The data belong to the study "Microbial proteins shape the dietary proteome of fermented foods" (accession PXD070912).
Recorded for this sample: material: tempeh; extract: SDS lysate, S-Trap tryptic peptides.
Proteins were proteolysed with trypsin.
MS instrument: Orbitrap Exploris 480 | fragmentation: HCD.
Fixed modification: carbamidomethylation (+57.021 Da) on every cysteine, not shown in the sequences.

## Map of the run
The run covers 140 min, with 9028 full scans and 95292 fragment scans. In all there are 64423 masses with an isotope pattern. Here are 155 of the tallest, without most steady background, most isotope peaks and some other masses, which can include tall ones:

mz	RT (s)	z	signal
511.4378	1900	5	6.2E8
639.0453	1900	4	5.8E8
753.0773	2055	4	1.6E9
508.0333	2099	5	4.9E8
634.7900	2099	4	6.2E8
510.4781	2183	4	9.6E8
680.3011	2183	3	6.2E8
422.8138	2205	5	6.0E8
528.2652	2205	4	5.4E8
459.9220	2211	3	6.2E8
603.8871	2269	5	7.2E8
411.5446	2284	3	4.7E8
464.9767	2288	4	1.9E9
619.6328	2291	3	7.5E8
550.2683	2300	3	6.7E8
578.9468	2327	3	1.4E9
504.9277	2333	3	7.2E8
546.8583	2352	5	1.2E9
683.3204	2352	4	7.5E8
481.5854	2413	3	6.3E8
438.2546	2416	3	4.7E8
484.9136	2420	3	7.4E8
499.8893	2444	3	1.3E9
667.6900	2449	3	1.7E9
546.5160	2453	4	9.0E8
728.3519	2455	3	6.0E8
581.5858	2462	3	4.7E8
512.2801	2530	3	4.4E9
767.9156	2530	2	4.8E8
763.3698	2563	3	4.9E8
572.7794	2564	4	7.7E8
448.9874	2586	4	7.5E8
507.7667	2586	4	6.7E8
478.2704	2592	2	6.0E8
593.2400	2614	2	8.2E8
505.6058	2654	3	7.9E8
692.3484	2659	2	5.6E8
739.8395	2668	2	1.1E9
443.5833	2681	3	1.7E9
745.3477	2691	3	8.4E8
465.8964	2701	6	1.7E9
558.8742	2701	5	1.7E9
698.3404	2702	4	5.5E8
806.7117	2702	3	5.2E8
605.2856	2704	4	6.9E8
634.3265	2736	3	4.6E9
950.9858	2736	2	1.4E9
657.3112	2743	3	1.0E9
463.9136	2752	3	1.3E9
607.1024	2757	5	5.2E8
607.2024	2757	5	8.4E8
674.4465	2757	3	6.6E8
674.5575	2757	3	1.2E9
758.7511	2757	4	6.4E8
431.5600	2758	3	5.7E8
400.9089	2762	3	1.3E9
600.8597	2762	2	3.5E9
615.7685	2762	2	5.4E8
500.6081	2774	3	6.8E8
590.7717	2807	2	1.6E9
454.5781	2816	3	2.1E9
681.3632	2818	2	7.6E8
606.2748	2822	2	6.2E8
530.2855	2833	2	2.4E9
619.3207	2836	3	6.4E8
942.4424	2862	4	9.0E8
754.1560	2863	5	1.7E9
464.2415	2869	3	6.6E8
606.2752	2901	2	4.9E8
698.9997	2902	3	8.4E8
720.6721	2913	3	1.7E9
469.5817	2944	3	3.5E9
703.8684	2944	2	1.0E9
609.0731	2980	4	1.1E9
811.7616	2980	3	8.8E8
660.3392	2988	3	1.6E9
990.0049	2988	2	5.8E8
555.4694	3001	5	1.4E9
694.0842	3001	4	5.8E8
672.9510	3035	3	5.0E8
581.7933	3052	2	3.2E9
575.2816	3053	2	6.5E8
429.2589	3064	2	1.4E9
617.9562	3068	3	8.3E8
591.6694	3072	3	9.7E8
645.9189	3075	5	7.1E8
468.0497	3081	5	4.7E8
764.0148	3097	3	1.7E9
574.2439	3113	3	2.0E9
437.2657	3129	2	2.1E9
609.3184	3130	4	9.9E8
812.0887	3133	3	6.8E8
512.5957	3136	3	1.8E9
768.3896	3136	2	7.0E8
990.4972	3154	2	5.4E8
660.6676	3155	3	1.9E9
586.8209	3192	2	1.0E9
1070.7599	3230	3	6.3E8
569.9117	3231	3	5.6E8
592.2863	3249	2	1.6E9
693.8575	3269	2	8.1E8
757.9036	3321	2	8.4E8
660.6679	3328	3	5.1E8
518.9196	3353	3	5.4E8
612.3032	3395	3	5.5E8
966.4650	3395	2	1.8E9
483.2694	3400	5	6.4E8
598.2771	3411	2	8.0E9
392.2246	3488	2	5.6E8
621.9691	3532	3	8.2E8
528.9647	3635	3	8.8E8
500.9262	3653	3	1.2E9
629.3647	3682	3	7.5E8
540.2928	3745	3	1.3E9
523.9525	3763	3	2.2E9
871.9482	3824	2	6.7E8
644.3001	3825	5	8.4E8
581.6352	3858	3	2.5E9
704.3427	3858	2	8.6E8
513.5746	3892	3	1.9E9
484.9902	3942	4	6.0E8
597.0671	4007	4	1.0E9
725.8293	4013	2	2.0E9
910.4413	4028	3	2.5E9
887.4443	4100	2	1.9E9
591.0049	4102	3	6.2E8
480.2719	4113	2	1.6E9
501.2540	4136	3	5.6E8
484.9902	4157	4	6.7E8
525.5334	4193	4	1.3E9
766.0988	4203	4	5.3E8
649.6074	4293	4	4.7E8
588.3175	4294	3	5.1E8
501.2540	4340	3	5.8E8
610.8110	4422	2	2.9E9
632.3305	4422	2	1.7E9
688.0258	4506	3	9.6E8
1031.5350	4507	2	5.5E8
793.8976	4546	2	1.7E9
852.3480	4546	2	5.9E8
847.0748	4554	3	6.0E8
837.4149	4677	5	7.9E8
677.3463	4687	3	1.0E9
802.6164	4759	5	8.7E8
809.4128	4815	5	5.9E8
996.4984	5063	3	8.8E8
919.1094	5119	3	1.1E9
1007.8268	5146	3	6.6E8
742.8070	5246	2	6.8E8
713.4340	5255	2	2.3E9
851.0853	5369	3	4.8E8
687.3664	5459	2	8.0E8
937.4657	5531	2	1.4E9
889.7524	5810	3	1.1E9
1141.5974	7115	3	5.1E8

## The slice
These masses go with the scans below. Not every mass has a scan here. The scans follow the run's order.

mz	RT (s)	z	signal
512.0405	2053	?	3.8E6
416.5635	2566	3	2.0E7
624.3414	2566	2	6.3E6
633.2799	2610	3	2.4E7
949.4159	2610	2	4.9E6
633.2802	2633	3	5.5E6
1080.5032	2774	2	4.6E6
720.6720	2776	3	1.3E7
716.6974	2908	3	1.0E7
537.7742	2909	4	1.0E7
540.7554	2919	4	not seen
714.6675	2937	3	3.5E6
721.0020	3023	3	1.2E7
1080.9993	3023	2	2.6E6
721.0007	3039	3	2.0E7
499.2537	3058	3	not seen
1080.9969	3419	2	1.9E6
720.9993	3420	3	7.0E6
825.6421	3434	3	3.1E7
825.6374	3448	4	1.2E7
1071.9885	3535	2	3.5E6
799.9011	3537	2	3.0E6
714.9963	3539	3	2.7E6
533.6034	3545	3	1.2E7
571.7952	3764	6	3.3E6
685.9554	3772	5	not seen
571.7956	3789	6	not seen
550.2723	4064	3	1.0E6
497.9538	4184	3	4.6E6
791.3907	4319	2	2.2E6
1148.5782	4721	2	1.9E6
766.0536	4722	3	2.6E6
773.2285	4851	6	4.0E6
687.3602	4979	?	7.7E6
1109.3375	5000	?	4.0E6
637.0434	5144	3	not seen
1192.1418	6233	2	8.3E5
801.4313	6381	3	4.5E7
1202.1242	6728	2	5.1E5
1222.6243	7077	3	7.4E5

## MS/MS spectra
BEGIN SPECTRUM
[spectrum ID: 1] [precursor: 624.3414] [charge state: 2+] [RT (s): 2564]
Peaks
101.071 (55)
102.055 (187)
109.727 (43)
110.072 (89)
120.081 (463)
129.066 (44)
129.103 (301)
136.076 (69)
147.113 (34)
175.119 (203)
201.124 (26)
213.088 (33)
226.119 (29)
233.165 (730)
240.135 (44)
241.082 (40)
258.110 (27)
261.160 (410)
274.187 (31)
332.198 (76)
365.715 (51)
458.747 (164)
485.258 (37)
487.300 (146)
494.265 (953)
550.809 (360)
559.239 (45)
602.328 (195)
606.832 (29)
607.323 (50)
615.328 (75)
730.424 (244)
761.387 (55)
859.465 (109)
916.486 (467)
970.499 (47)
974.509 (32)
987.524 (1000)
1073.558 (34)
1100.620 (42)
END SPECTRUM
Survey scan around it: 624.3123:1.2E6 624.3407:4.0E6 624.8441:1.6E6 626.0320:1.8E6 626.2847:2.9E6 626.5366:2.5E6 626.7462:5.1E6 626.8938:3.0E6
Peptide: FLAGEKDNVVR [0.99]
Identified fragments:
987.524  y9
494.265  y9(2+)
233.165  a2
916.486  y8
120.081  F immonium
261.160  b2
550.809  y10(2+)
730.424  y6
175.119  y1
602.328  y5
102.055  E immonium
458.747  y8(2+)
487.300  y4
859.465  y7
332.198  b3
761.387  b7
101.071  int(AG-CO)
365.715  y6(2+)
970.499  y9-NH3
129.066  int(AG)
485.258  y9-H2O(2+)
1073.558  b10
274.187  y2
258.110  int(AGE)

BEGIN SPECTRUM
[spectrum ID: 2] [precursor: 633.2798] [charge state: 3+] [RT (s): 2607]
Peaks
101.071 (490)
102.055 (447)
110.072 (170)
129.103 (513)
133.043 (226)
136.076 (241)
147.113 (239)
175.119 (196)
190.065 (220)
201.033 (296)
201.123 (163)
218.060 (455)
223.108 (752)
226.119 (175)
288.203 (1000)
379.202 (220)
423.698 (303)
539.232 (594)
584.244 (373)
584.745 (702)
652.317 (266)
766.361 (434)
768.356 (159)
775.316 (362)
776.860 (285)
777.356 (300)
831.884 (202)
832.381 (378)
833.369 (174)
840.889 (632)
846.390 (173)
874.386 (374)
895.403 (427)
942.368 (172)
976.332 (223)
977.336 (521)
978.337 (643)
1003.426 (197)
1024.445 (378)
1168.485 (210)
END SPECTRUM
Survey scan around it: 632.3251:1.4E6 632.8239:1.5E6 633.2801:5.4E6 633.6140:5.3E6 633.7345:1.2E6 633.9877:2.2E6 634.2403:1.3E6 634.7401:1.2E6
Peptide: GCQTRN(deam)GVEENICTMK [0.95]
Identified fragments:
840.889  y14(2+)
539.232  y4
129.103  y1-H2O
101.071  Q immonium
218.060  b2
102.055  E immonium
766.361  y6
895.403  y7
832.381  y14-NH3(2+)
1024.445  y8
874.386  b8
775.316  b7
777.356  y13(2+)+i
776.860  y13(2+)
652.317  y5
147.113  y1
133.043  C(cam) immonium
190.065  a2
379.202  y3
831.884  y14-H2O(2+)
1003.426  b9
846.390  a8

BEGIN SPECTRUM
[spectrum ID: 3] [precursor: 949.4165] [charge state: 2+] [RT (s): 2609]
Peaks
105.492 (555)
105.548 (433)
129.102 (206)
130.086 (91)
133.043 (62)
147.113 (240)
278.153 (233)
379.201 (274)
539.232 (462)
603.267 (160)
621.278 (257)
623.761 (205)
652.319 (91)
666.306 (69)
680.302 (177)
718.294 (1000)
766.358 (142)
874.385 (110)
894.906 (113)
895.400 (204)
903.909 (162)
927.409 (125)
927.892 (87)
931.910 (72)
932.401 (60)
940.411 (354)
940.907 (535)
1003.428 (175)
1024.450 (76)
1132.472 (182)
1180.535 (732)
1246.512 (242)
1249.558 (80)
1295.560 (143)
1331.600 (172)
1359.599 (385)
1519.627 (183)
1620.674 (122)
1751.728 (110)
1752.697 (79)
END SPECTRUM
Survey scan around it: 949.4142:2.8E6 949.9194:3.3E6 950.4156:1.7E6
Same neutral mass as scan 2, in a different charge state and at about the same time. Recurring here: scan 2's b9, y1, y3, y4, y5, y6, y7 and y8.
Peptide: GCQTRN(deam)GVEENICTMK [0.98]
Identified fragments:
718.294  b6
1180.535  y10
940.907  precursor-NH3(2+)
539.232  y4
1359.599  b12
940.411  precursor-H2O(2+)
379.201  y3
1246.512  b11
147.113  y1
278.153  y2
129.102  y1-H2O
623.761  b11(2+)
895.400  y7
1519.627  b13
1132.472  b10
680.302  b12(2+)
1003.428  b9
1331.600  a12
603.267  b5
1295.560  y11
766.358  y6
1620.674  b14
874.385  b8
1751.728  b15
652.319  y5
130.086  y1-NH3
1024.450  y8
133.043  C(cam) immonium

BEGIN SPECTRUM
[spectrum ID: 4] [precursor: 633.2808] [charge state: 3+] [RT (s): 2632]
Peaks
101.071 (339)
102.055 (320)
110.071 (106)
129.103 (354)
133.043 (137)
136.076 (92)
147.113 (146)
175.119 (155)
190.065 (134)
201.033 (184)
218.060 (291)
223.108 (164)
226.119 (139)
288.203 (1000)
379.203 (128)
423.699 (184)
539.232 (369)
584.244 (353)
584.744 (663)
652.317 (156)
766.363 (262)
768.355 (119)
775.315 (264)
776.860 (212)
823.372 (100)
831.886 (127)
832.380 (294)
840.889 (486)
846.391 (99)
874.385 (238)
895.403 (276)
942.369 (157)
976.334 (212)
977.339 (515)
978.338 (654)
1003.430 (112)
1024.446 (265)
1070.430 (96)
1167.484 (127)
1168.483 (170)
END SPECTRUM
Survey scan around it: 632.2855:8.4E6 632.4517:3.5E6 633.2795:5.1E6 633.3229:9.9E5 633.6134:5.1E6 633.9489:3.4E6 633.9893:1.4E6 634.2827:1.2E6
The same neutral mass as scan 3, in a different charge state and at about the same time. Shared peaks include that scan's b9, y1, y3, y4, y5, y6, y7 and y8.
Peptide: GCQTRN(deam)GVEENICTMK [0.95]
Identified fragments:
840.889  y14(2+)
539.232  y4
129.103  y1-H2O
101.071  Q immonium
102.055  E immonium
832.380  y14-NH3(2+)
218.060  b2
895.403  y7
1024.446  y8
775.315  b7
766.363  y6
874.385  b8
776.860  y13(2+)
652.317  y5
147.113  y1
133.043  C(cam) immonium
190.065  a2
379.203  y3
831.886  y14-H2O(2+)
1003.430  b9
846.391  a8

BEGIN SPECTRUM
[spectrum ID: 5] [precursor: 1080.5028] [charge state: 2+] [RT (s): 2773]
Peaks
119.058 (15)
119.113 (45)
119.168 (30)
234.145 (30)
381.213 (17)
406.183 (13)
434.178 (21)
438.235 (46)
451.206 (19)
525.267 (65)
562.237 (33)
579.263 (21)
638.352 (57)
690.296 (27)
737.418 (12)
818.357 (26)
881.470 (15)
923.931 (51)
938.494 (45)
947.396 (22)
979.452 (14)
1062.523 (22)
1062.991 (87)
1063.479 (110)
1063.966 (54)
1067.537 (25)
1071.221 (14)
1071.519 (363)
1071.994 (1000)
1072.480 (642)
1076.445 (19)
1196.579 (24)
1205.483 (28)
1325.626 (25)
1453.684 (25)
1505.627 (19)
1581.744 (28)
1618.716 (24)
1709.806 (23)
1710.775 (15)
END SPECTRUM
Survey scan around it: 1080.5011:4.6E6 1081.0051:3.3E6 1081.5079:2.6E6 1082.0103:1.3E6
Peptide: QGQHQQQEEEGGSVLSGFSK [0.99]
Identified fragments:
1071.994  precursor-NH3(2+)
525.267  y5
638.352  y6
923.931  y17(2+)
438.235  y4
938.494  y10
562.237  b5-NH3
234.145  y2
1581.744  y15
1205.483  b10-NH3
690.296  b6-NH3
1325.626  y13
1453.684  y14
1067.537  y11
1618.716  b15-NH3
1196.579  y12
1709.806  y16
947.396  b8-NH3
579.263  b5
434.178  b4-NH3
1076.445  b9-NH3
1505.627  b14-NH3
451.206  b4
381.213  y3
881.470  y9
979.452  y18-NH3(2+)
737.418  y7

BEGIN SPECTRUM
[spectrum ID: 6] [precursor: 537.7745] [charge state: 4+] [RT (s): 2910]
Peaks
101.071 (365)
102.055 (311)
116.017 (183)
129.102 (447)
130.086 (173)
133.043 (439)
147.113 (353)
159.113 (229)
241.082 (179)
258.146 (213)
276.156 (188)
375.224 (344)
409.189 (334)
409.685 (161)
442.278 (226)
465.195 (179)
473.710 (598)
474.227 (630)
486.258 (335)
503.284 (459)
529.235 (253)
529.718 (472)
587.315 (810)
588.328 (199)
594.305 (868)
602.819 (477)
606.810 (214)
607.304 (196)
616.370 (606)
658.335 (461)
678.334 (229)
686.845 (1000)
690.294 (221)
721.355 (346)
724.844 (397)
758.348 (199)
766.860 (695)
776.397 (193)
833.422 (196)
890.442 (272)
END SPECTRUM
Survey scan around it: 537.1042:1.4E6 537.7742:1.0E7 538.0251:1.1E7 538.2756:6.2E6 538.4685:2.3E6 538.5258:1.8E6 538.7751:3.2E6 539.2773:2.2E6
Peptide: TRTDLLSREDQGCIQVEK [0.99]
Identified fragments:
686.845  b12(2+)
594.305  b10(2+)
587.315  b5
766.860  b13(2+)
474.227  b4
616.370  y5
658.335  b11(2+)
503.284  y4
129.102  y1-H2O
133.043  C(cam) immonium
724.844  y12(2+)
101.071  Q immonium
147.113  y1
375.224  y3
486.258  y4-NH3
102.055  E immonium
529.235  int(REDQ)
678.334  b12-NH3(2+)
258.146  y2-H2O
758.348  b13-NH3(2+)
833.422  y7
776.397  y6
276.156  y2
130.086  y1-NH3

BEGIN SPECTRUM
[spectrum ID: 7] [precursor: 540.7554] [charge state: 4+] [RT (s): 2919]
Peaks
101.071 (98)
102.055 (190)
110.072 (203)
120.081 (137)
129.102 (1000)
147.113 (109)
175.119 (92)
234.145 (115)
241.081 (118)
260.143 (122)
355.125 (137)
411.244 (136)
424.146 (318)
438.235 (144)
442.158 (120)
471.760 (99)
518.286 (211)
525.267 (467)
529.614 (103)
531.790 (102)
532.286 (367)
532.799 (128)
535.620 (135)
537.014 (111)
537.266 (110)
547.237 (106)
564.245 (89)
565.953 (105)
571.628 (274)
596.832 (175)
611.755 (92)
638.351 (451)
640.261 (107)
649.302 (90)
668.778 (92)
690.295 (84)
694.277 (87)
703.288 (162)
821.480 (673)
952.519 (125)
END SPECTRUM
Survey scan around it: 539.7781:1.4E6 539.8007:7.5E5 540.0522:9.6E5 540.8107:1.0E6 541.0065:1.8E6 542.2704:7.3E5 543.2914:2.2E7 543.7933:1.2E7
The same neutral mass as scan 5, in a different charge state, but 2 min later. Recurring here: that scan's y2, y4, y5 and y6.
Peptide: QGQHQQQEEEGGSVLSGFSK [0.90]
Identified fragments:
129.102  y1-H2O
525.267  y5
638.351  y6
110.072  H immonium
102.055  E immonium
703.288  b13-H2O(2+)
438.235  y4
120.081  F immonium
234.145  y2
147.113  y1
640.261  b11(2+)
547.237  b9(2+)
101.071  a1
611.755  b10(2+)
668.778  b12(2+)
690.295  b6-NH3

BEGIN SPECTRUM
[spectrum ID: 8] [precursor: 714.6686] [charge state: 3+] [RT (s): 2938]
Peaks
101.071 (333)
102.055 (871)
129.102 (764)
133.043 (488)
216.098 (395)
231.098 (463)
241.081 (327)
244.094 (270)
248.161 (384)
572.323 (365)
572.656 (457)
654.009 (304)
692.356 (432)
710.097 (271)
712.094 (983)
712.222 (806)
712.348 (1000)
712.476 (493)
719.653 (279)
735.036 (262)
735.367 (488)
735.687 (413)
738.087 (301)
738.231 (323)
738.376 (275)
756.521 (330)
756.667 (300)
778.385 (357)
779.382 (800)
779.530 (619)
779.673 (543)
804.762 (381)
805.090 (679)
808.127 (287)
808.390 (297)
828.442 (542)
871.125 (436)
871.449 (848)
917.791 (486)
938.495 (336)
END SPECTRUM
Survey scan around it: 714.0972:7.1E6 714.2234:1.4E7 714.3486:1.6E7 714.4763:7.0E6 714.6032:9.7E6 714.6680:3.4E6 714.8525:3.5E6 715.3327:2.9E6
Peptide: QGQHQQQE(-h2o)EEGGSVLSGFSK [0.10] or QGQHQQQEE(-h2o)EGGSVLSGFSK [0.10] or QGQHQQQEEE(-h2o)GGSVLSGFSK [0.10]
Localization is not certain.
Identified fragments, taking the likeliest candidate:
102.055  E immonium
129.102  y1-H2O
938.495  y10
101.071  a1

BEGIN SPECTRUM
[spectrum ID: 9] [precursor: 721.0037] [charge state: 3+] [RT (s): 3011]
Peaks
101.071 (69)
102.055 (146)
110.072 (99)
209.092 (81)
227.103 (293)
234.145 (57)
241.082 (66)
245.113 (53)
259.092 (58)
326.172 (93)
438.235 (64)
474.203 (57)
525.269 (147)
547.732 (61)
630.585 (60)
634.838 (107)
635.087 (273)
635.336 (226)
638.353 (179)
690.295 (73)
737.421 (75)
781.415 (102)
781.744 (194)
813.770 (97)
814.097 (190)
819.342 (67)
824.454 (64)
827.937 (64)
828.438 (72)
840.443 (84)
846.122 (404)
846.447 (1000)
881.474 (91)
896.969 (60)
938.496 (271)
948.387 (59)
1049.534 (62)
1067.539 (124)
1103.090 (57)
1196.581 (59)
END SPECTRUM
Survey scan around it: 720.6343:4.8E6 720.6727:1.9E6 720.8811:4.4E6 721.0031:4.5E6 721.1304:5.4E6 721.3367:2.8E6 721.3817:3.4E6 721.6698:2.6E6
Peptide: QGQHQ(deam)QQEEEGGSVLSGFSK [0.25] or QGQHQQ(deam)QEEEGGSVLSGFSK [0.20] or QGQHQQQ(deam)EEEGGSVLSGFSK [0.20] or QGQ(deam)HQQQEEEGGSVLSGFSK [0.15]
Localization is not certain.
Identified fragments, taking the likeliest candidate:
938.496  y10
638.353  y6
525.269  y5
102.055  E immonium
1067.539  y11
110.072  H immonium
881.474  y9
737.421  y7
690.295  b6-H2O
101.071  a1
819.342  b7-NH3
824.454  y8
438.235  y4
1049.534  y11-H2O
547.732  b9(2+)
948.387  b8-NH3
1196.581  y12
474.203  b8-H2O(2+)
234.145  y2

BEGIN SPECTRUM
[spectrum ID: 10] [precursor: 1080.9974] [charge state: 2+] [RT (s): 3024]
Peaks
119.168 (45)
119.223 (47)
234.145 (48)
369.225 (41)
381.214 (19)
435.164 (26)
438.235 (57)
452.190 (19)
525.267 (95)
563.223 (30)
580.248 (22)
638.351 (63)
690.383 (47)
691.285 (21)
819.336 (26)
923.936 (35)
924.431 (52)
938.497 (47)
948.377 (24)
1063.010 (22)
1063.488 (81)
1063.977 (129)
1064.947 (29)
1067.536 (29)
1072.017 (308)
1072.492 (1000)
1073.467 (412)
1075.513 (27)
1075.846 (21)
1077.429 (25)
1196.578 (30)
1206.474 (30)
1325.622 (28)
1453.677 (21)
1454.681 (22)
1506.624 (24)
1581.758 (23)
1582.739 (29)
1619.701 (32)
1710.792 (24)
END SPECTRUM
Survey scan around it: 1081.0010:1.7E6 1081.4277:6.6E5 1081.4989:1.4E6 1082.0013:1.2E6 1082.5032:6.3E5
Relative to scan 7, this peptide measures about 0.99 Da heavier. Shared peaks include scan 7's y2, y4, y5 and y6.
Peptide: QGQ(deam)HQQQEEEGGSVLSGFSK [0.95]
Identified fragments:
525.267  y5
638.351  y6
438.235  y4
924.431  y17(2+)+i
234.145  y2
938.497  y10
923.936  y17(2+)
1619.701  b15-NH3
563.223  b5-NH3
1206.474  b10-NH3
1196.578  y12
1067.536  y11
1325.622  y13
435.164  b4-NH3
819.336  b7-NH3
1077.429  b9-NH3
948.377  b8-NH3
1506.624  b14-NH3
580.248  b5
1454.681  y14+i
691.285  b6-NH3
1453.677  y14
381.214  y3
452.190  b4

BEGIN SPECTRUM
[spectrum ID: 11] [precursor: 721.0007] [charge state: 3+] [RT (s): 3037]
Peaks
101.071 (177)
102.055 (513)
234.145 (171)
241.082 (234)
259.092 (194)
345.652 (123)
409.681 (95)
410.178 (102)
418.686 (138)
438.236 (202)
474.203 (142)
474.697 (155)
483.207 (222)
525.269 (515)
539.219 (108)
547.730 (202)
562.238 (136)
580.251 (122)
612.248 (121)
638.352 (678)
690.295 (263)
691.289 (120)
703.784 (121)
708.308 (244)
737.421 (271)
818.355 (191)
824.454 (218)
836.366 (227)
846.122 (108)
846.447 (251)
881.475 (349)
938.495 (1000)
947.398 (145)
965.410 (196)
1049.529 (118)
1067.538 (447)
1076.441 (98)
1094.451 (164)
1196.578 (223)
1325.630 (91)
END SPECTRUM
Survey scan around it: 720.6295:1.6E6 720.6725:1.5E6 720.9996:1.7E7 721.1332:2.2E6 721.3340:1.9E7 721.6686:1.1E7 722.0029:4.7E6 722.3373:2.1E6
Same neutral mass as scan 10, in a different charge state and at about the same time. A modification may sit on another residue here, which would move the fragments between the two sites. Shared peaks include that scan's y2, y4, y5, y6, y10, y11, y12 and y13.
Peptide: Q(deam)GQHQQQEEEGGSVLSGFSK [0.85] or QGQ(deam)HQQQEEEGGSVLSGFSK [0.05] or QGQHQ(deam)QQEEEGGSVLSGFSK [0.05]
Localization is not certain.
Identified fragments, taking the likeliest candidate:
938.495  y10
638.352  y6
525.269  y5
102.055  a1
1067.538  y11
881.475  y9
737.421  y7
690.295  b6-H2O
708.308  b6
241.082  int(EE-H2O)
836.366  b7
1196.578  y12
483.207  b8(2+)
824.454  y8
547.730  b9(2+)
438.236  y4
965.410  b8
259.092  int(EE)
818.355  b7-H2O
101.071  Q immonium
234.145  y2
1094.451  b9
474.697  b8-NH3(2+)
947.398  b8-H2O
474.203  b8-H2O(2+)
418.686  b7(2+)
562.238  b5-H2O
345.652  b6-H2O(2+)
580.251  b5
612.248  b10(2+)
703.784  b13-H2O(2+)
1049.529  y11-H2O
539.219  b9-NH3(2+)
410.178  b7-NH3(2+)
1076.441  b9-H2O
409.681  b7-H2O(2+)
1325.630  y13

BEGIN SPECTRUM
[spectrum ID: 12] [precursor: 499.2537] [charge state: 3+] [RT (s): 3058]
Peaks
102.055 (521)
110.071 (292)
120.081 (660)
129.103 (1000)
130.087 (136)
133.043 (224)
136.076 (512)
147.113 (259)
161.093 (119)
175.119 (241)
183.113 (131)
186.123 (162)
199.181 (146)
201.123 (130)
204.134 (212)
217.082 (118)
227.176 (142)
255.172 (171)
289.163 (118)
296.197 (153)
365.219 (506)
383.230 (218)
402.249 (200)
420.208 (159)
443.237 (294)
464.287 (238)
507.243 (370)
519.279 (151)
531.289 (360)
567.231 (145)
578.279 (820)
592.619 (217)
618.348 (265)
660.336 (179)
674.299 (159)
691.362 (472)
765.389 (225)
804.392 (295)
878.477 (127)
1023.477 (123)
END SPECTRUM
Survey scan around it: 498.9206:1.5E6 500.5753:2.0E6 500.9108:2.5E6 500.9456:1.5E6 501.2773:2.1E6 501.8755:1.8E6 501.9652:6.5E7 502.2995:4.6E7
Peptide: GKDFNELIASGSEK picked at isotope +1 [0.45] or GKDFNELLASGSEK picked at isotope +1 [0.45]
Leucine and isoleucine cannot be told apart here.
Identified fragments, taking the likeliest candidate:
129.103  y1-H2O
578.279  y6
120.081  F immonium
102.055  E immonium
691.362  y7
507.243  y5
804.392  b7
147.113  y1
186.123  b2
420.208  y4
130.087  y1-NH3

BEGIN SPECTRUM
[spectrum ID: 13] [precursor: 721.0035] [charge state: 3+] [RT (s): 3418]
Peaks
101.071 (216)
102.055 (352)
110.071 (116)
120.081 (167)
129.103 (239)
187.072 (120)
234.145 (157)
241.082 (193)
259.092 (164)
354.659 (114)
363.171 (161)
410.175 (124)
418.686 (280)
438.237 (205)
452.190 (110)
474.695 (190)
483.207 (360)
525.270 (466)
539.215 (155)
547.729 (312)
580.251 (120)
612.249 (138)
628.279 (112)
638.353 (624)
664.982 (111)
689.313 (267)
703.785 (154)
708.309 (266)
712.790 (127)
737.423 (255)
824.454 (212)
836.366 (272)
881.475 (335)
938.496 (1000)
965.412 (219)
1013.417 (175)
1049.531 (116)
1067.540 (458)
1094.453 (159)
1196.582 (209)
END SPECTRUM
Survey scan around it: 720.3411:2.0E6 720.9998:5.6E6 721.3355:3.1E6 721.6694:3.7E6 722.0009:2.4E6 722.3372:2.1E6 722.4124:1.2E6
The same precursor as scan 11, but 6 min later. The peaks in common include scan 11's y5, y6, y7, y8, y9, y10, y11 and y12.
Peptide: Q(deam)GQHQQQEEEGGSVLSGFSK [0.85] or QGQ(deam)HQQQEEEGGSVLSGFSK [0.10]
Localization is not certain.
Identified fragments, taking the likeliest candidate:
938.496  y10
638.353  y6
525.270  y5
1067.540  y11
483.207  b8(2+)
102.055  a1
881.475  y9
547.729  b9(2+)
418.686  b7(2+)
836.366  b7
708.309  b6
737.423  y7
129.103  y1-H2O
965.412  b8
101.071  Q immonium
824.454  y8
1196.582  y12
438.237  y4
241.082  int(EE-H2O)
474.695  b8-NH3(2+)
120.081  F immonium
259.092  int(EE)
1094.453  b9
234.145  y2
539.215  b9-NH3(2+)
703.785  b13-H2O(2+)
612.249  b10(2+)
712.790  b13(2+)
410.175  b7-NH3(2+)
580.251  b5
187.072  b2
1049.531  y11-H2O
110.071  H immonium
354.659  b6(2+)
452.190  b4

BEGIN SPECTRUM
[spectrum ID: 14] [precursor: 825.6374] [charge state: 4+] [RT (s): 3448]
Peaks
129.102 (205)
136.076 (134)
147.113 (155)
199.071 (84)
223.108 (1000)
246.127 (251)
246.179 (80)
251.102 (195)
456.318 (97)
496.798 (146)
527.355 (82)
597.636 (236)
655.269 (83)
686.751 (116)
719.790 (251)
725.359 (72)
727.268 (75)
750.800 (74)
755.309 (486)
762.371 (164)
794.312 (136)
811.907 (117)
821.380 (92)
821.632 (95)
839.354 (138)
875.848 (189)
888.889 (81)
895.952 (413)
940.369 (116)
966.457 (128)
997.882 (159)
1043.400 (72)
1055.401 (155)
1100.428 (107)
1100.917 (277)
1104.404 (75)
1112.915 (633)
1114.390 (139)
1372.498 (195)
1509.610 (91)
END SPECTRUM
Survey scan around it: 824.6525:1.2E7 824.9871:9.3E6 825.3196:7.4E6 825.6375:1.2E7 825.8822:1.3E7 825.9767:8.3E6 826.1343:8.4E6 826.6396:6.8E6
Peptide: (ac)-SSADPEHREEEEAPAVGDDEDTGAHVAPIVK [0.90]
Identified fragments:
755.309  b13(2+)
895.952  y18(2+)
719.790  b12(2+)
597.636  y18(3+)
129.102  y1-H2O
762.371  y15(2+)
147.113  y1
496.798  y10(2+)
839.354  b15(2+)
966.457  y27(3+)
811.907  y16(2+)
456.318  y4
821.632  precursor-NH3(4+)+i
821.380  precursor-NH3(4+)
1509.610  b13
199.071  b2-H2O
655.269  b11(2+)
527.355  y5
888.889  b16(2+)
246.179  y2

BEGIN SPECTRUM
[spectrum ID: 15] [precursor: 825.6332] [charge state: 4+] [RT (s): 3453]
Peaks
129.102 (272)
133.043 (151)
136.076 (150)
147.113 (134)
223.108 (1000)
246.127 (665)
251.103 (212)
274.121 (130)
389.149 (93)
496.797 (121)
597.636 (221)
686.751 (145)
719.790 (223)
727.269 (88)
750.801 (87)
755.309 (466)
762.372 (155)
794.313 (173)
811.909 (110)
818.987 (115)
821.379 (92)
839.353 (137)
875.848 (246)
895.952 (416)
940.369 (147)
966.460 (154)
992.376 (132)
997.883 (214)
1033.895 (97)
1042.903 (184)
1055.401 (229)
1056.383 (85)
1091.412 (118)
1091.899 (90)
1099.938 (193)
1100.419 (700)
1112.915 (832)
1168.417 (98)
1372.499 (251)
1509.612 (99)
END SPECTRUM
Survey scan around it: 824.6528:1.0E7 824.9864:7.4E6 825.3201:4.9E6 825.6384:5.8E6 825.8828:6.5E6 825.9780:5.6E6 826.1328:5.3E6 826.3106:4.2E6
Same precursor as scan 14 and at about the same time. The peaks in common include scan 14's b15(2+), y1, y10(2+), y15(2+), y16(2+), y18(2+), y18(3+) and y27(3+).
Peptide: (ac)-SSADPEHREEEEAPAVGDDEDTGAHVAPIVK [0.60]
Identified fragments:
755.309  b13(2+)
895.952  y18(2+)
129.102  y1-H2O
719.790  b12(2+)
597.636  y18(3+)
762.372  y15(2+)
966.460  y27(3+)
839.353  b15(2+)
147.113  y1
496.797  y10(2+)
811.909  y16(2+)
1509.612  b13
821.379  precursor-NH3(4+)

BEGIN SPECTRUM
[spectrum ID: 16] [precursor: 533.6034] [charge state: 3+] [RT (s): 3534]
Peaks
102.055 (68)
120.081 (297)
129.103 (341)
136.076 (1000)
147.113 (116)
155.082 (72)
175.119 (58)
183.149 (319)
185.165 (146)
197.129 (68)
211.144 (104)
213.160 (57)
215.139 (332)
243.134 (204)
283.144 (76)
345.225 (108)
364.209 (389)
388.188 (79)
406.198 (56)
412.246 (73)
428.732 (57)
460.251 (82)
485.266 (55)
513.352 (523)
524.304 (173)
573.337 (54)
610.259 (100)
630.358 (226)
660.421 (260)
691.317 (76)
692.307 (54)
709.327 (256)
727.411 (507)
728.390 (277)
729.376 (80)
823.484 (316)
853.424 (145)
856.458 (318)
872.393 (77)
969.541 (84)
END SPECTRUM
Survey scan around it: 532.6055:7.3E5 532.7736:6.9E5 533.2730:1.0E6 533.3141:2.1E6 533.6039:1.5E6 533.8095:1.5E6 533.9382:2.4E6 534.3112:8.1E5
Peptide: QHDATGVYPGIDIGR [0.99]
Identified fragments:
136.076  Y immonium
727.411  y7
364.209  y7(2+)
709.327  b7
630.358  y6
345.225  y3
610.259  b6
460.251  y4
872.393  b8
691.317  b7-H2O
175.119  y1
573.337  y5
692.307  b7-NH3
Likely also present: ELYFPLRK, charge 2, m/z 533.31; its peaks: y1 147.113, b2 243.134, b3 406.198, y4 513.352, y5 660.421, y6 823.484

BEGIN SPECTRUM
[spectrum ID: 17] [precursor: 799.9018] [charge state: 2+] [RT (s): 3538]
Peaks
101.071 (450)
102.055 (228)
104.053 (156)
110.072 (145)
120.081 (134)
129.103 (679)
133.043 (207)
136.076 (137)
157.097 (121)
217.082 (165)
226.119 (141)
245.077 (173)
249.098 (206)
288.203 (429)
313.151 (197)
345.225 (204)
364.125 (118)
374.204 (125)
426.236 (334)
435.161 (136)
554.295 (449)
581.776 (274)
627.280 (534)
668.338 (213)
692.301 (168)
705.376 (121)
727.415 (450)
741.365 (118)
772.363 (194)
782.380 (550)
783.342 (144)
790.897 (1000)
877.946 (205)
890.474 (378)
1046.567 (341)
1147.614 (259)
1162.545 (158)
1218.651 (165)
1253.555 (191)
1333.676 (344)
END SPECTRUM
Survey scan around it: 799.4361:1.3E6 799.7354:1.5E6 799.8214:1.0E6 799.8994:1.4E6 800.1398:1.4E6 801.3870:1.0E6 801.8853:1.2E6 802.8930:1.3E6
Peptide: QHDATGVYPGIDIGR [0.99]
Identified fragments:
790.897  precursor-H2O(2+)
129.103  int(GV-CO)
101.071  a1
727.415  y7
890.474  y8
1333.676  y13
1046.567  y10
1147.614  y11
249.098  b2-NH3
345.225  y3
692.301  b7-NH3
1218.651  y12
110.072  H immonium
136.076  Y immonium
435.161  b4-NH3
157.097  int(GV)
364.125  b3-NH3

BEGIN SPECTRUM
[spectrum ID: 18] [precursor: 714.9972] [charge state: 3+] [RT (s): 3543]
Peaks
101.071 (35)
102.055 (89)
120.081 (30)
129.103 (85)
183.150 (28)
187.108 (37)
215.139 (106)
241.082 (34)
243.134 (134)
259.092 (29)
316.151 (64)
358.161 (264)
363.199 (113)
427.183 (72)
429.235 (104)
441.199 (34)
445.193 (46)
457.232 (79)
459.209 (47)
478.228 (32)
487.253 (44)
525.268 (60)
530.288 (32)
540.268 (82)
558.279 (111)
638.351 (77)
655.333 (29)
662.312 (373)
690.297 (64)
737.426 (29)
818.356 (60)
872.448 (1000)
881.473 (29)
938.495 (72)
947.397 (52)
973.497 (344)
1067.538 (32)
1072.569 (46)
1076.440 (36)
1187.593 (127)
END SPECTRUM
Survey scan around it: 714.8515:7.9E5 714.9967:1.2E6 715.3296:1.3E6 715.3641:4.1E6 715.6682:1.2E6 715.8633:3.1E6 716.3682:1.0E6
Against scan 5, the neutral mass is about 17.02 Da lighter. Shared peaks include scan 5's y5, y6, y7, y9, y10 and y11.
Peptide: (pyro)-QGQHQQQEEEGGSVLSGFSK [0.90]
Identified fragments:
363.199  y3-H2O
102.055  E immonium
129.103  y1-H2O
638.351  y6
938.495  y10
690.297  b6
818.356  b7
525.268  y5
947.397  b8
1076.440  b9
101.071  Q immonium
1067.538  y11
120.081  F immonium
881.473  y9
737.426  y7
Likely also present: IEDVTPIPSDSTR, charge 2, m/z 715.36; its peaks: b2 243.134, b3 358.161, b4 457.232, y4 478.228, b5 558.279, b6 655.333, y6 662.312, y8 872.448, y9 973.497, y10 1072.569, y11 1187.593

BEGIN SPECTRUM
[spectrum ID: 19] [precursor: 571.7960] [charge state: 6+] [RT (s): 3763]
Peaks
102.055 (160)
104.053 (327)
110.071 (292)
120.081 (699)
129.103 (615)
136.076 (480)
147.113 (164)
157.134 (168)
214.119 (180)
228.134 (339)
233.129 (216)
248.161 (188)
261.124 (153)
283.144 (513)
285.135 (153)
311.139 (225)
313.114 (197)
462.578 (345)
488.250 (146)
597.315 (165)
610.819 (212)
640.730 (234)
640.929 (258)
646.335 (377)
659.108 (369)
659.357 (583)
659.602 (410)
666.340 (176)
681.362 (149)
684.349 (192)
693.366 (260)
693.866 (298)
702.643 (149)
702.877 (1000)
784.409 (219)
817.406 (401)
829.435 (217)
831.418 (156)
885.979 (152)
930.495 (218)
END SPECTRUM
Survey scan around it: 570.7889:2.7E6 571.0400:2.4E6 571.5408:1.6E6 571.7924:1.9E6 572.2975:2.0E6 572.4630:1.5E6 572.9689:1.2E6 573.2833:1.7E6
Peptide: INPYMSSPCHIELILSEKEEPVKKEPETK [0.60]
Identified fragments:
129.103  y1-H2O
136.076  Y immonium
228.134  b2
104.053  M immonium
110.071  H immonium
829.435  y14(2+)
248.161  y2
147.113  y1
102.055  E immonium
885.979  y15(2+)
488.250  b4

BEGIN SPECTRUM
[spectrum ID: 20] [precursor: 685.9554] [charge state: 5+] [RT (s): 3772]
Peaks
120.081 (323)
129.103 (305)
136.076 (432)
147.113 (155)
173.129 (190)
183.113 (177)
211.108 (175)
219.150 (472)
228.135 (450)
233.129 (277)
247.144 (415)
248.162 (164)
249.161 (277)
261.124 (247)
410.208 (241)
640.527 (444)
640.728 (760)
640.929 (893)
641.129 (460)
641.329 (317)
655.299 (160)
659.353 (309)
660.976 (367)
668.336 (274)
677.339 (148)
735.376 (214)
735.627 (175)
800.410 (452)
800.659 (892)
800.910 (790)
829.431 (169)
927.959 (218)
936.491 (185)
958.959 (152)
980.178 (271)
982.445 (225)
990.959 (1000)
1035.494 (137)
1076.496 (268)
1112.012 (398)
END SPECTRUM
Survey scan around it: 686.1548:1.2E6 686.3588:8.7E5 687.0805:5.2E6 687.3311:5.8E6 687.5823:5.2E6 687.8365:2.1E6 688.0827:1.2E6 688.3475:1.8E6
Peptide: INPYMSSPCHIELILSEKEEPVKKEPETK [0.60]
Identified fragments:
640.929  y27(5+)+2i
640.728  y27(5+)+i
641.129  y27(5+)+3i
228.135  b2
640.527  y27(5+)
136.076  Y immonium
129.103  y1-H2O
980.178  y25(3+)
936.491  y24(3+)
211.108  b2-NH3
829.431  y14(2+)
248.162  y2
147.113  y1

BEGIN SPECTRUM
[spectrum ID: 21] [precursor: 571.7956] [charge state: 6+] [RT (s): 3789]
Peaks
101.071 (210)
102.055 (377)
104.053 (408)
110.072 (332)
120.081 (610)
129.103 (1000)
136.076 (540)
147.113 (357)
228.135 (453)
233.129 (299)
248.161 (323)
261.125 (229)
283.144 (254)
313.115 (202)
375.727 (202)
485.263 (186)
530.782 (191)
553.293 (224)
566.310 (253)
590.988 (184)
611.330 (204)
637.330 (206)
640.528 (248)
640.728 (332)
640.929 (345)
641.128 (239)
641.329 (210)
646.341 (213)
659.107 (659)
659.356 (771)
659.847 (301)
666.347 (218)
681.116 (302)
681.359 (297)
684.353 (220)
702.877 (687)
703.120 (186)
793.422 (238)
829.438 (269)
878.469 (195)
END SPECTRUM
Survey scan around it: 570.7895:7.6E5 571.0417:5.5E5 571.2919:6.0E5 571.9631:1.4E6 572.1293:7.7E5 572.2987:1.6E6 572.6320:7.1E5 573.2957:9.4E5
Peptide: INPYMSSPCHIELILSEKEEPVKKEPETK [0.60]
Identified fragments:
129.103  y1-H2O
136.076  Y immonium
228.135  b2
104.053  M immonium
102.055  E immonium
147.113  y1
110.072  H immonium
248.161  y2
829.438  y14(2+)
553.293  y14(3+)
878.469  y22(3+)
590.988  y15(3+)

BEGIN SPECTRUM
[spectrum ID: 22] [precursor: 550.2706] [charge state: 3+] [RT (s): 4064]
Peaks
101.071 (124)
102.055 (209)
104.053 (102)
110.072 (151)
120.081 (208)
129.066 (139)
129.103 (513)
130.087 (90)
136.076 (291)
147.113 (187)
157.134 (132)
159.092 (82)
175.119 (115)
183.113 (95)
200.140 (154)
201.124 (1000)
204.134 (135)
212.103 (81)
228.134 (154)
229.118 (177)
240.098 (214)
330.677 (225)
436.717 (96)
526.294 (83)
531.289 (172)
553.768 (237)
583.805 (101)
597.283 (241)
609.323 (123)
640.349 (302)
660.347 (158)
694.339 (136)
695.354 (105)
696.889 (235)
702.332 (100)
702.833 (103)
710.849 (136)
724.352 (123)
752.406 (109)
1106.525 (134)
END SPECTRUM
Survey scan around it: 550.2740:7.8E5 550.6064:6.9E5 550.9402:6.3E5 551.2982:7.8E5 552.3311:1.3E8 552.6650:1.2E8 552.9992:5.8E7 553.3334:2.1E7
Peptide: DLNLSPNHYDLYGK [0.90]
Identified fragments:
201.124  a2
129.103  y1-H2O
136.076  Y immonium
597.283  y10(2+)
553.768  y9(2+)
147.113  y1
229.118  b2
110.072  H immonium
710.849  y12(2+)
204.134  y2
1106.525  y9
702.833  y12-NH3(2+)+i
702.332  y12-NH3(2+)
130.087  y1-NH3

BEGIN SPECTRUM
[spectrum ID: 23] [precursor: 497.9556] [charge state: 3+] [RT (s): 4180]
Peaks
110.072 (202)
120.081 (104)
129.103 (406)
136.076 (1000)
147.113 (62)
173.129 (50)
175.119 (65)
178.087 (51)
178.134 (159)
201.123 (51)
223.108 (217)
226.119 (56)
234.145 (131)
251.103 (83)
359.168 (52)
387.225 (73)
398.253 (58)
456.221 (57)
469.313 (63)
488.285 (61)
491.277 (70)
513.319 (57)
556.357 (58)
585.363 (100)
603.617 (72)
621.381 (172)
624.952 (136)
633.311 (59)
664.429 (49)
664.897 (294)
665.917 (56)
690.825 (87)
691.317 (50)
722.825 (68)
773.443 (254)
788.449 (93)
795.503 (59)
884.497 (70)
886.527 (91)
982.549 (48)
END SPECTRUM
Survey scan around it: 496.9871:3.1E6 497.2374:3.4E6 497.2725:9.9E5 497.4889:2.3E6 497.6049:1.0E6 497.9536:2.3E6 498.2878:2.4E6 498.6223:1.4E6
Peptide: YSGGIKLPTDIISK [0.90]
Identified fragments:
136.076  Y immonium
129.103  y1-H2O
664.897  y13(2+)
773.443  y7
223.108  a2
621.381  y12(2+)
234.145  y2
886.527  y8
251.103  b2
387.225  y7(2+)
147.113  y1
201.123  int(IS)
173.129  int(IS-CO)

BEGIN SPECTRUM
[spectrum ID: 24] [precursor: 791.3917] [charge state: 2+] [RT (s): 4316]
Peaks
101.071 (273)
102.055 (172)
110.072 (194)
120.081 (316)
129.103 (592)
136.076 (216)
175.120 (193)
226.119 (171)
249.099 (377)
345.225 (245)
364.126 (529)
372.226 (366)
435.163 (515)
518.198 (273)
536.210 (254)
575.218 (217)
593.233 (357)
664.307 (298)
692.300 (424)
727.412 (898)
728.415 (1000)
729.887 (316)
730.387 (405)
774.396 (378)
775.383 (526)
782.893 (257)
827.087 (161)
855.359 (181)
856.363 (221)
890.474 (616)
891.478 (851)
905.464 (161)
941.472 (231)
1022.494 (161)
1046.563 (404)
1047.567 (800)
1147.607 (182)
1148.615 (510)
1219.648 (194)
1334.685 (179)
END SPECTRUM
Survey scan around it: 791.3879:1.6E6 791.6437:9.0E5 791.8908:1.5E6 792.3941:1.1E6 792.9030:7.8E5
Relative to scan 16, the neutral mass is about 17.02 Da lighter. Recurring here: scan 16's y1, y3 and y7. Moved by the same mass: that scan's b6 to 593.233, b7 to 692.300, b8 to 855.359.
Peptide: (pyro)-QHDATGVYPGIDIGR [0.99]
Identified fragments:
727.412  y7
890.474  y8
364.126  b3
435.163  b4
692.300  b7
1046.563  y10
249.099  b2
593.233  b6
664.307  a7
101.071  Q immonium
518.198  b5-H2O
536.210  b5
345.225  y3
575.218  b6-H2O
136.076  Y immonium
110.072  H immonium
175.120  y1
1147.607  y11
855.359  b8

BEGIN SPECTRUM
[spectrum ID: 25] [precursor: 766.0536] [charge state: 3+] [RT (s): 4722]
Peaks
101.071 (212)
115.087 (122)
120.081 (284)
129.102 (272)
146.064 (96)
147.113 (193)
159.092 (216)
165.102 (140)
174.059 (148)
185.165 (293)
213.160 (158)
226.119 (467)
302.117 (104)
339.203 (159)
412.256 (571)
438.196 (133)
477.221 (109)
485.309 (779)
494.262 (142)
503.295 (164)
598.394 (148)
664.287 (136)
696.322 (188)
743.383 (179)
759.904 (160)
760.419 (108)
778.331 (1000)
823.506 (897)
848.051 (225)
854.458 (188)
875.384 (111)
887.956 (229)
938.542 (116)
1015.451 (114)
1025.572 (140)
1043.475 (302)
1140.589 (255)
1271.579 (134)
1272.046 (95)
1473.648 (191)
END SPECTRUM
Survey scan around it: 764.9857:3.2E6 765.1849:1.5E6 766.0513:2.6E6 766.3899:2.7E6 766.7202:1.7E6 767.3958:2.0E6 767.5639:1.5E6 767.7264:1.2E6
Peptide: (ac)-MQPHQNPPALDSDPQLPQIK [0.99]
Identified fragments:
778.331  b6
823.506  y7
485.309  y4
412.256  y7(2+)
226.119  int(QP)
1043.475  b9
129.102  y1-H2O
1140.589  y10
101.071  Q immonium
147.113  y1
1473.648  b13
339.203  int(PQL)
598.394  y5
174.059  b1
494.262  int(PPALD)
1025.572  y9
664.287  b5
1271.579  b11
438.196  b7(2+)
875.384  b7
477.221  int(PHQN)
302.117  b2
146.064  a1

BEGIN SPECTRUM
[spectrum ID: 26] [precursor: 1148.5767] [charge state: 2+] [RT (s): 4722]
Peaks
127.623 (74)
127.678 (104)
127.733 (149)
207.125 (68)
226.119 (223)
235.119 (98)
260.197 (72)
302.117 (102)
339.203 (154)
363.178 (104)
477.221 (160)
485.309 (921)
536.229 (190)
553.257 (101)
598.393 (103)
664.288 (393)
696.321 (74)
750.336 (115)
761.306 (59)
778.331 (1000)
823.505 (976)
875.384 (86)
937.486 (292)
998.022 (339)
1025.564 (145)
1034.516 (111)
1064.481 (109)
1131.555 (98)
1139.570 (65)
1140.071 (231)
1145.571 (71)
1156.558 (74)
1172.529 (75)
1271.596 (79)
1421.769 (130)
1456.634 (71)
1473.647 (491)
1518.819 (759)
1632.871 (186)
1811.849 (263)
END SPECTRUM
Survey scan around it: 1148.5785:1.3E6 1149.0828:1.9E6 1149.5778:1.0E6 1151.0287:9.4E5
Same neutral mass as scan 25, in a different charge state and at about the same time. The peaks in common include scan 25's b6, b7, b11, b13, y4, y5, y7 and y9.
Peptide: (ac)-MQPHQNPPALDSDPQLPQIK [0.99]
Identified fragments:
778.331  b6
823.505  y7
485.309  y4
1518.819  y14
1473.647  b13
664.288  b5
998.022  y18(2+)
1811.849  b16
1140.071  precursor-NH3(2+)
226.119  int(QP)
536.229  b4
1632.871  y15
477.221  int(PHQN)
339.203  int(PQL)
1025.564  y9
1421.769  y13
750.336  a6
363.178  int(QPH)
598.393  y5
302.117  b2
235.119  int(PH)
875.384  b7
1271.596  b11
1156.558  b10
260.197  y2
207.125  int(PH-CO)
1139.570  precursor-H2O(2+)
761.306  b6-NH3

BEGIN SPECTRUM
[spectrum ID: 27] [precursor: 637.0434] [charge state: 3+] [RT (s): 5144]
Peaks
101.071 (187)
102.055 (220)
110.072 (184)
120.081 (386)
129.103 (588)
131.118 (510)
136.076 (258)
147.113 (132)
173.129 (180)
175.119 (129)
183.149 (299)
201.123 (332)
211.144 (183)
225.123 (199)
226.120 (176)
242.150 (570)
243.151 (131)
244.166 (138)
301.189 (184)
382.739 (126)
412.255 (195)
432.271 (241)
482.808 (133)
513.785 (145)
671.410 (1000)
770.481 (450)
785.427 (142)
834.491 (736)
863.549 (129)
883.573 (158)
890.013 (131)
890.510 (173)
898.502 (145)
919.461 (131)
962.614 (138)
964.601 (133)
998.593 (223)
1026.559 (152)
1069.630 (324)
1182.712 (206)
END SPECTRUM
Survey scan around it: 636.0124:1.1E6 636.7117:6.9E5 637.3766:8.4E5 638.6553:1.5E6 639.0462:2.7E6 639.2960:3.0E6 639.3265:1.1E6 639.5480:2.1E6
Peptide: LQSGVNKLADLVGVTLGPK [0.99]
Identified fragments:
671.410  y7
834.491  y17(2+)
129.103  y1-H2O
242.150  b2
770.481  y8
201.123  int(VT)
1069.630  y11
998.593  y10
1182.712  y12
225.123  b2-NH3
101.071  Q immonium
301.189  y3
173.129  int(VT-CO)
890.510  y18-NH3(2+)+i
883.573  y9
1026.559  b10
513.785  b10(2+)
244.166  y2
147.113  y1
890.013  y18-NH3(2+)

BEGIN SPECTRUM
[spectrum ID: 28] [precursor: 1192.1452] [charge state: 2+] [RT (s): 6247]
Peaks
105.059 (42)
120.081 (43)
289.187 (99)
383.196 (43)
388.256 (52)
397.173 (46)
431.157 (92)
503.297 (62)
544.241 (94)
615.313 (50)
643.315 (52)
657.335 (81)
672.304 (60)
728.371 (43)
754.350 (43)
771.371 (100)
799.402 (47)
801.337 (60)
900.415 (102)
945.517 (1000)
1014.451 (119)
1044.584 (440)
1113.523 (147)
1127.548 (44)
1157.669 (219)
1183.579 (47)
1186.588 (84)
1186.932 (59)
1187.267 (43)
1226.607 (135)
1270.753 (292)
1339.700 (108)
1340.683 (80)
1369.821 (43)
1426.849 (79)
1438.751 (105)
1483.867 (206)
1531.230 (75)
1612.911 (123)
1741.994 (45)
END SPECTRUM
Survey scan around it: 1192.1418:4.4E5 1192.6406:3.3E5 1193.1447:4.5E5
Peptide: VFD(-h2o)GELQEGGVLIVPQNFAVAAK [0.50] or VFDGE(-h2o)LQEGGVLIVPQNFAVAAK [0.35]
Localization is not certain.
Identified fragments, taking the likeliest candidate:
945.517  y9
1044.584  y10
1270.753  y12
1157.669  y11
1483.867  y15
1113.523  b11
1226.607  b12
1612.911  y16
1014.451  b10
1339.700  b13
1438.751  b14
900.415  b8
771.371  b7
289.187  y3
431.157  int(FD(-h2o)GE)
657.335  int(PQNFAV)
1426.849  y14
388.256  y4
643.315  b6
615.313  a6
397.173  int(D(-h2o)GEL)
1369.821  y13
120.081  F immonium

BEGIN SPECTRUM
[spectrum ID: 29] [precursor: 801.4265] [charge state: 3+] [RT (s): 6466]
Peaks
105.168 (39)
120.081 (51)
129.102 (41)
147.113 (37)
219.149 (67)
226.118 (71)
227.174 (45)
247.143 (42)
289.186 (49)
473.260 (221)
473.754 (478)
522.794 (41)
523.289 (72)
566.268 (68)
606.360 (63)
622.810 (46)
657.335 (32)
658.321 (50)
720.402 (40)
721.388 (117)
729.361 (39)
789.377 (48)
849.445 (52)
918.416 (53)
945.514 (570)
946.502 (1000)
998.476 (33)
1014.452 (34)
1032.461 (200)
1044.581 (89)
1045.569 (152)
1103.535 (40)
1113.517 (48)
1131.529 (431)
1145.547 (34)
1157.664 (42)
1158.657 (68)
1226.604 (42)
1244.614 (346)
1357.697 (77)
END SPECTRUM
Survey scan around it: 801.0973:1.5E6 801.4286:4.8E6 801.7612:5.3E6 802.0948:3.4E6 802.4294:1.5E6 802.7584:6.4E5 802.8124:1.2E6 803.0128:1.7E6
Peptide: VFDGELQEGGVLIVPQN(deam)FAVAAK [0.70] or VFDGELQEGGVLIVPQ(deam)NFAVAAK [0.25]
Localization is not certain.
Identified fragments, taking the likeliest candidate:
946.502  y9
473.754  y9(2+)
1131.529  b11
1244.614  b12
1032.461  b10
1045.569  y10
721.388  y7
1357.697  b13
523.289  y10(2+)
226.118  int(PQ)
1158.657  y11
219.149  a2
606.360  y6
918.416  b8
849.445  y8
120.081  F immonium
658.321  int(PQN(deam)FAV)
289.186  y3
789.377  b7
1113.517  b11-H2O
227.174  int(LI)
1226.604  b12-H2O
247.143  b2
129.102  y1-H2O
1103.535  a11
147.113  y1
1014.452  b10-H2O

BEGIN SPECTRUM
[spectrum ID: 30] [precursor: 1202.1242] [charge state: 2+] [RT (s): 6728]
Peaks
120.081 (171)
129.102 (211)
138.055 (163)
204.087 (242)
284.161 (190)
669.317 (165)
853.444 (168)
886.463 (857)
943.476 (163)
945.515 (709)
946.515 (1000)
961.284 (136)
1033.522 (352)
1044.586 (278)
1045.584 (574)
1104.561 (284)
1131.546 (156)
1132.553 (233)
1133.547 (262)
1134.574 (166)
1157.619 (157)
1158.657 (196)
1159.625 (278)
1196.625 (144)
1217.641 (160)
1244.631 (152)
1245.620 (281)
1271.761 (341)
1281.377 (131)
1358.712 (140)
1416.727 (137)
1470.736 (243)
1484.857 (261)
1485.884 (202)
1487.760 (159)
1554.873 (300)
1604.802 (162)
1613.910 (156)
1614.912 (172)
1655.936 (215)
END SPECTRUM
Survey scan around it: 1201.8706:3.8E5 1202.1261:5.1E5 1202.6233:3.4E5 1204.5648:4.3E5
Peptide: VFDGELQ(deam)EGGVLIVPQN(deam)FAVAAK [0.45] or VFDGELQEGGVLIVPQ(deam)NFAVAAK picked at isotope +1 [0.20] or VFDGELQ(deam)EGGVLIVPQ(deam)NFAVAAK [0.20]
Identified fragments, taking the likeliest candidate:
946.515  y9
1045.584  y10
1271.761  y12
1245.620  b12
1133.547  b11+i
1484.857  y15
1132.553  b11
1158.657  y11
1614.912  y16+i
120.081  F immonium
1613.910  y16
1358.712  b13

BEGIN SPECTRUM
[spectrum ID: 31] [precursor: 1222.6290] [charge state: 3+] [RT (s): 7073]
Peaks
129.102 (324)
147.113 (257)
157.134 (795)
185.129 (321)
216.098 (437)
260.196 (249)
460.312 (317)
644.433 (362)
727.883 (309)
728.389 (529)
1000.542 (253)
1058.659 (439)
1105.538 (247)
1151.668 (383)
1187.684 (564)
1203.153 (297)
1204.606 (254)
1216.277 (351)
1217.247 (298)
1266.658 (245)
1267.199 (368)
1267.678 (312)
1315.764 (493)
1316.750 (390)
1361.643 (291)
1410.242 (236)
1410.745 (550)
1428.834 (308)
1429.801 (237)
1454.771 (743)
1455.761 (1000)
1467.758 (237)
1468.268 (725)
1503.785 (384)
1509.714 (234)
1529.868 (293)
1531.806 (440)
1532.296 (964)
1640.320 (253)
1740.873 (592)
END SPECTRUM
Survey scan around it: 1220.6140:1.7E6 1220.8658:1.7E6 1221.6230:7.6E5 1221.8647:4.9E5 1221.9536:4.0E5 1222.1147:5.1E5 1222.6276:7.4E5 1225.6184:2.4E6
Peptide: AIGSGSEGADSSLQEQFN(deam)KDLTLQEAETIALSILK picked at isotope +1 [0.65] or AIGSGSEGADSSLQEQ(deam)FNKDLTLQEAETIALSILK picked at isotope +1 [0.15] or AIGSGSEGADSSLQEQFNKDLTLQEAETIALSILK picked at isotope +2 [0.05]
A deamidated peptide is hard to tell from a heavier isotope of the unmodified one.
Identified fragments, taking the likeliest candidate:
1532.296  y28(2+)
157.134  a2
1468.268  y26(2+)
1740.873  y33(2+)
1187.684  y11
1410.745  y25(2+)
1315.764  y12
1058.659  y10
1503.785  y27(2+)
644.433  y6
1216.277  precursor-H2O(3+)
129.102  y1-H2O
185.129  b2
460.312  y4
1428.834  y13
1203.153  y21(2+)
1529.868  y14
147.113  y1
1640.320  y30(2+)
260.196  y2

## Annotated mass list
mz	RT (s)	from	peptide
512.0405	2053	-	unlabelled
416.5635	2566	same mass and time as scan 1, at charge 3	FLAGEKDNVVR
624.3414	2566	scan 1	FLAGEKDNVVR
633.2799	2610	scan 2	GCQTRN(deam)GVEENICTMK
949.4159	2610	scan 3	GCQTRN(deam)GVEENICTMK
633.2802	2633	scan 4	GCQTRN(deam)GVEENICTMK
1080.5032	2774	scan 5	QGQHQQQEEEGGSVLSGFSK
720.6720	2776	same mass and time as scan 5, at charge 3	QGQHQQQEEEGGSVLSGFSK
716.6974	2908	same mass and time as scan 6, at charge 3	TRTDLLSREDQGCIQVEK
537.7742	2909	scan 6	TRTDLLSREDQGCIQVEK
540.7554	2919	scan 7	QGQHQQQEEEGGSVLSGFSK
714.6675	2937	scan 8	QGQHQQQE(-h2o)EEGGSVLSGFSK (only a guess)
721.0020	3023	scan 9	QGQHQ(deam)QQEEEGGSVLSGFSK (only a guess)
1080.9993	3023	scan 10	QGQ(deam)HQQQEEEGGSVLSGFSK
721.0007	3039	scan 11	Q(deam)GQHQQQEEEGGSVLSGFSK (site uncertain)
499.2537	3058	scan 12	GKDFNELIASGSEK picked at isotope +1 (I or L uncertain)
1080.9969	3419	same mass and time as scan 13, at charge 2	Q(deam)GQHQQQEEEGGSVLSGFSK (site uncertain)
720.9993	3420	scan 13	Q(deam)GQHQQQEEEGGSVLSGFSK (site uncertain)
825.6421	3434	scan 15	(ac)-SSADPEHREEEEAPAVGDDEDTGAHVAPIVK (uncertain)
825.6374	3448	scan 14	(ac)-SSADPEHREEEEAPAVGDDEDTGAHVAPIVK
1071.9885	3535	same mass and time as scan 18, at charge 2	(pyro)-QGQHQQQEEEGGSVLSGFSK
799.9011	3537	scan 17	QHDATGVYPGIDIGR
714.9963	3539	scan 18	(pyro)-QGQHQQQEEEGGSVLSGFSK
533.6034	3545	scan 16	QHDATGVYPGIDIGR
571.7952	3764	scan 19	INPYMSSPCHIELILSEKEEPVKKEPETK (uncertain)
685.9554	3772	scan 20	INPYMSSPCHIELILSEKEEPVKKEPETK (uncertain)
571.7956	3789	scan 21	INPYMSSPCHIELILSEKEEPVKKEPETK (uncertain)
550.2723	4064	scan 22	DLNLSPNHYDLYGK
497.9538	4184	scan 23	YSGGIKLPTDIISK
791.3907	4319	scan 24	(pyro)-QHDATGVYPGIDIGR
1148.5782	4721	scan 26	(ac)-MQPHQNPPALDSDPQLPQIK
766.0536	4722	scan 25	(ac)-MQPHQNPPALDSDPQLPQIK
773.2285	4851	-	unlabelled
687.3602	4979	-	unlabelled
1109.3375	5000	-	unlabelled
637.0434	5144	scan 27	LQSGVNKLADLVGVTLGPK
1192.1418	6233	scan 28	VFD(-h2o)GELQEGGVLIVPQNFAVAAK (site uncertain)
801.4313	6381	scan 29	VFDGELQEGGVLIVPQN(deam)FAVAAK (site uncertain)
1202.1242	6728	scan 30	VFDGELQ(deam)EGGVLIVPQN(deam)FAVAAK (modification uncertain)
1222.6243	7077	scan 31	AIGSGSEGADSSLQEQFN(deam)KDLTLQEAETIALSILK picked at isotope +1 (uncertain)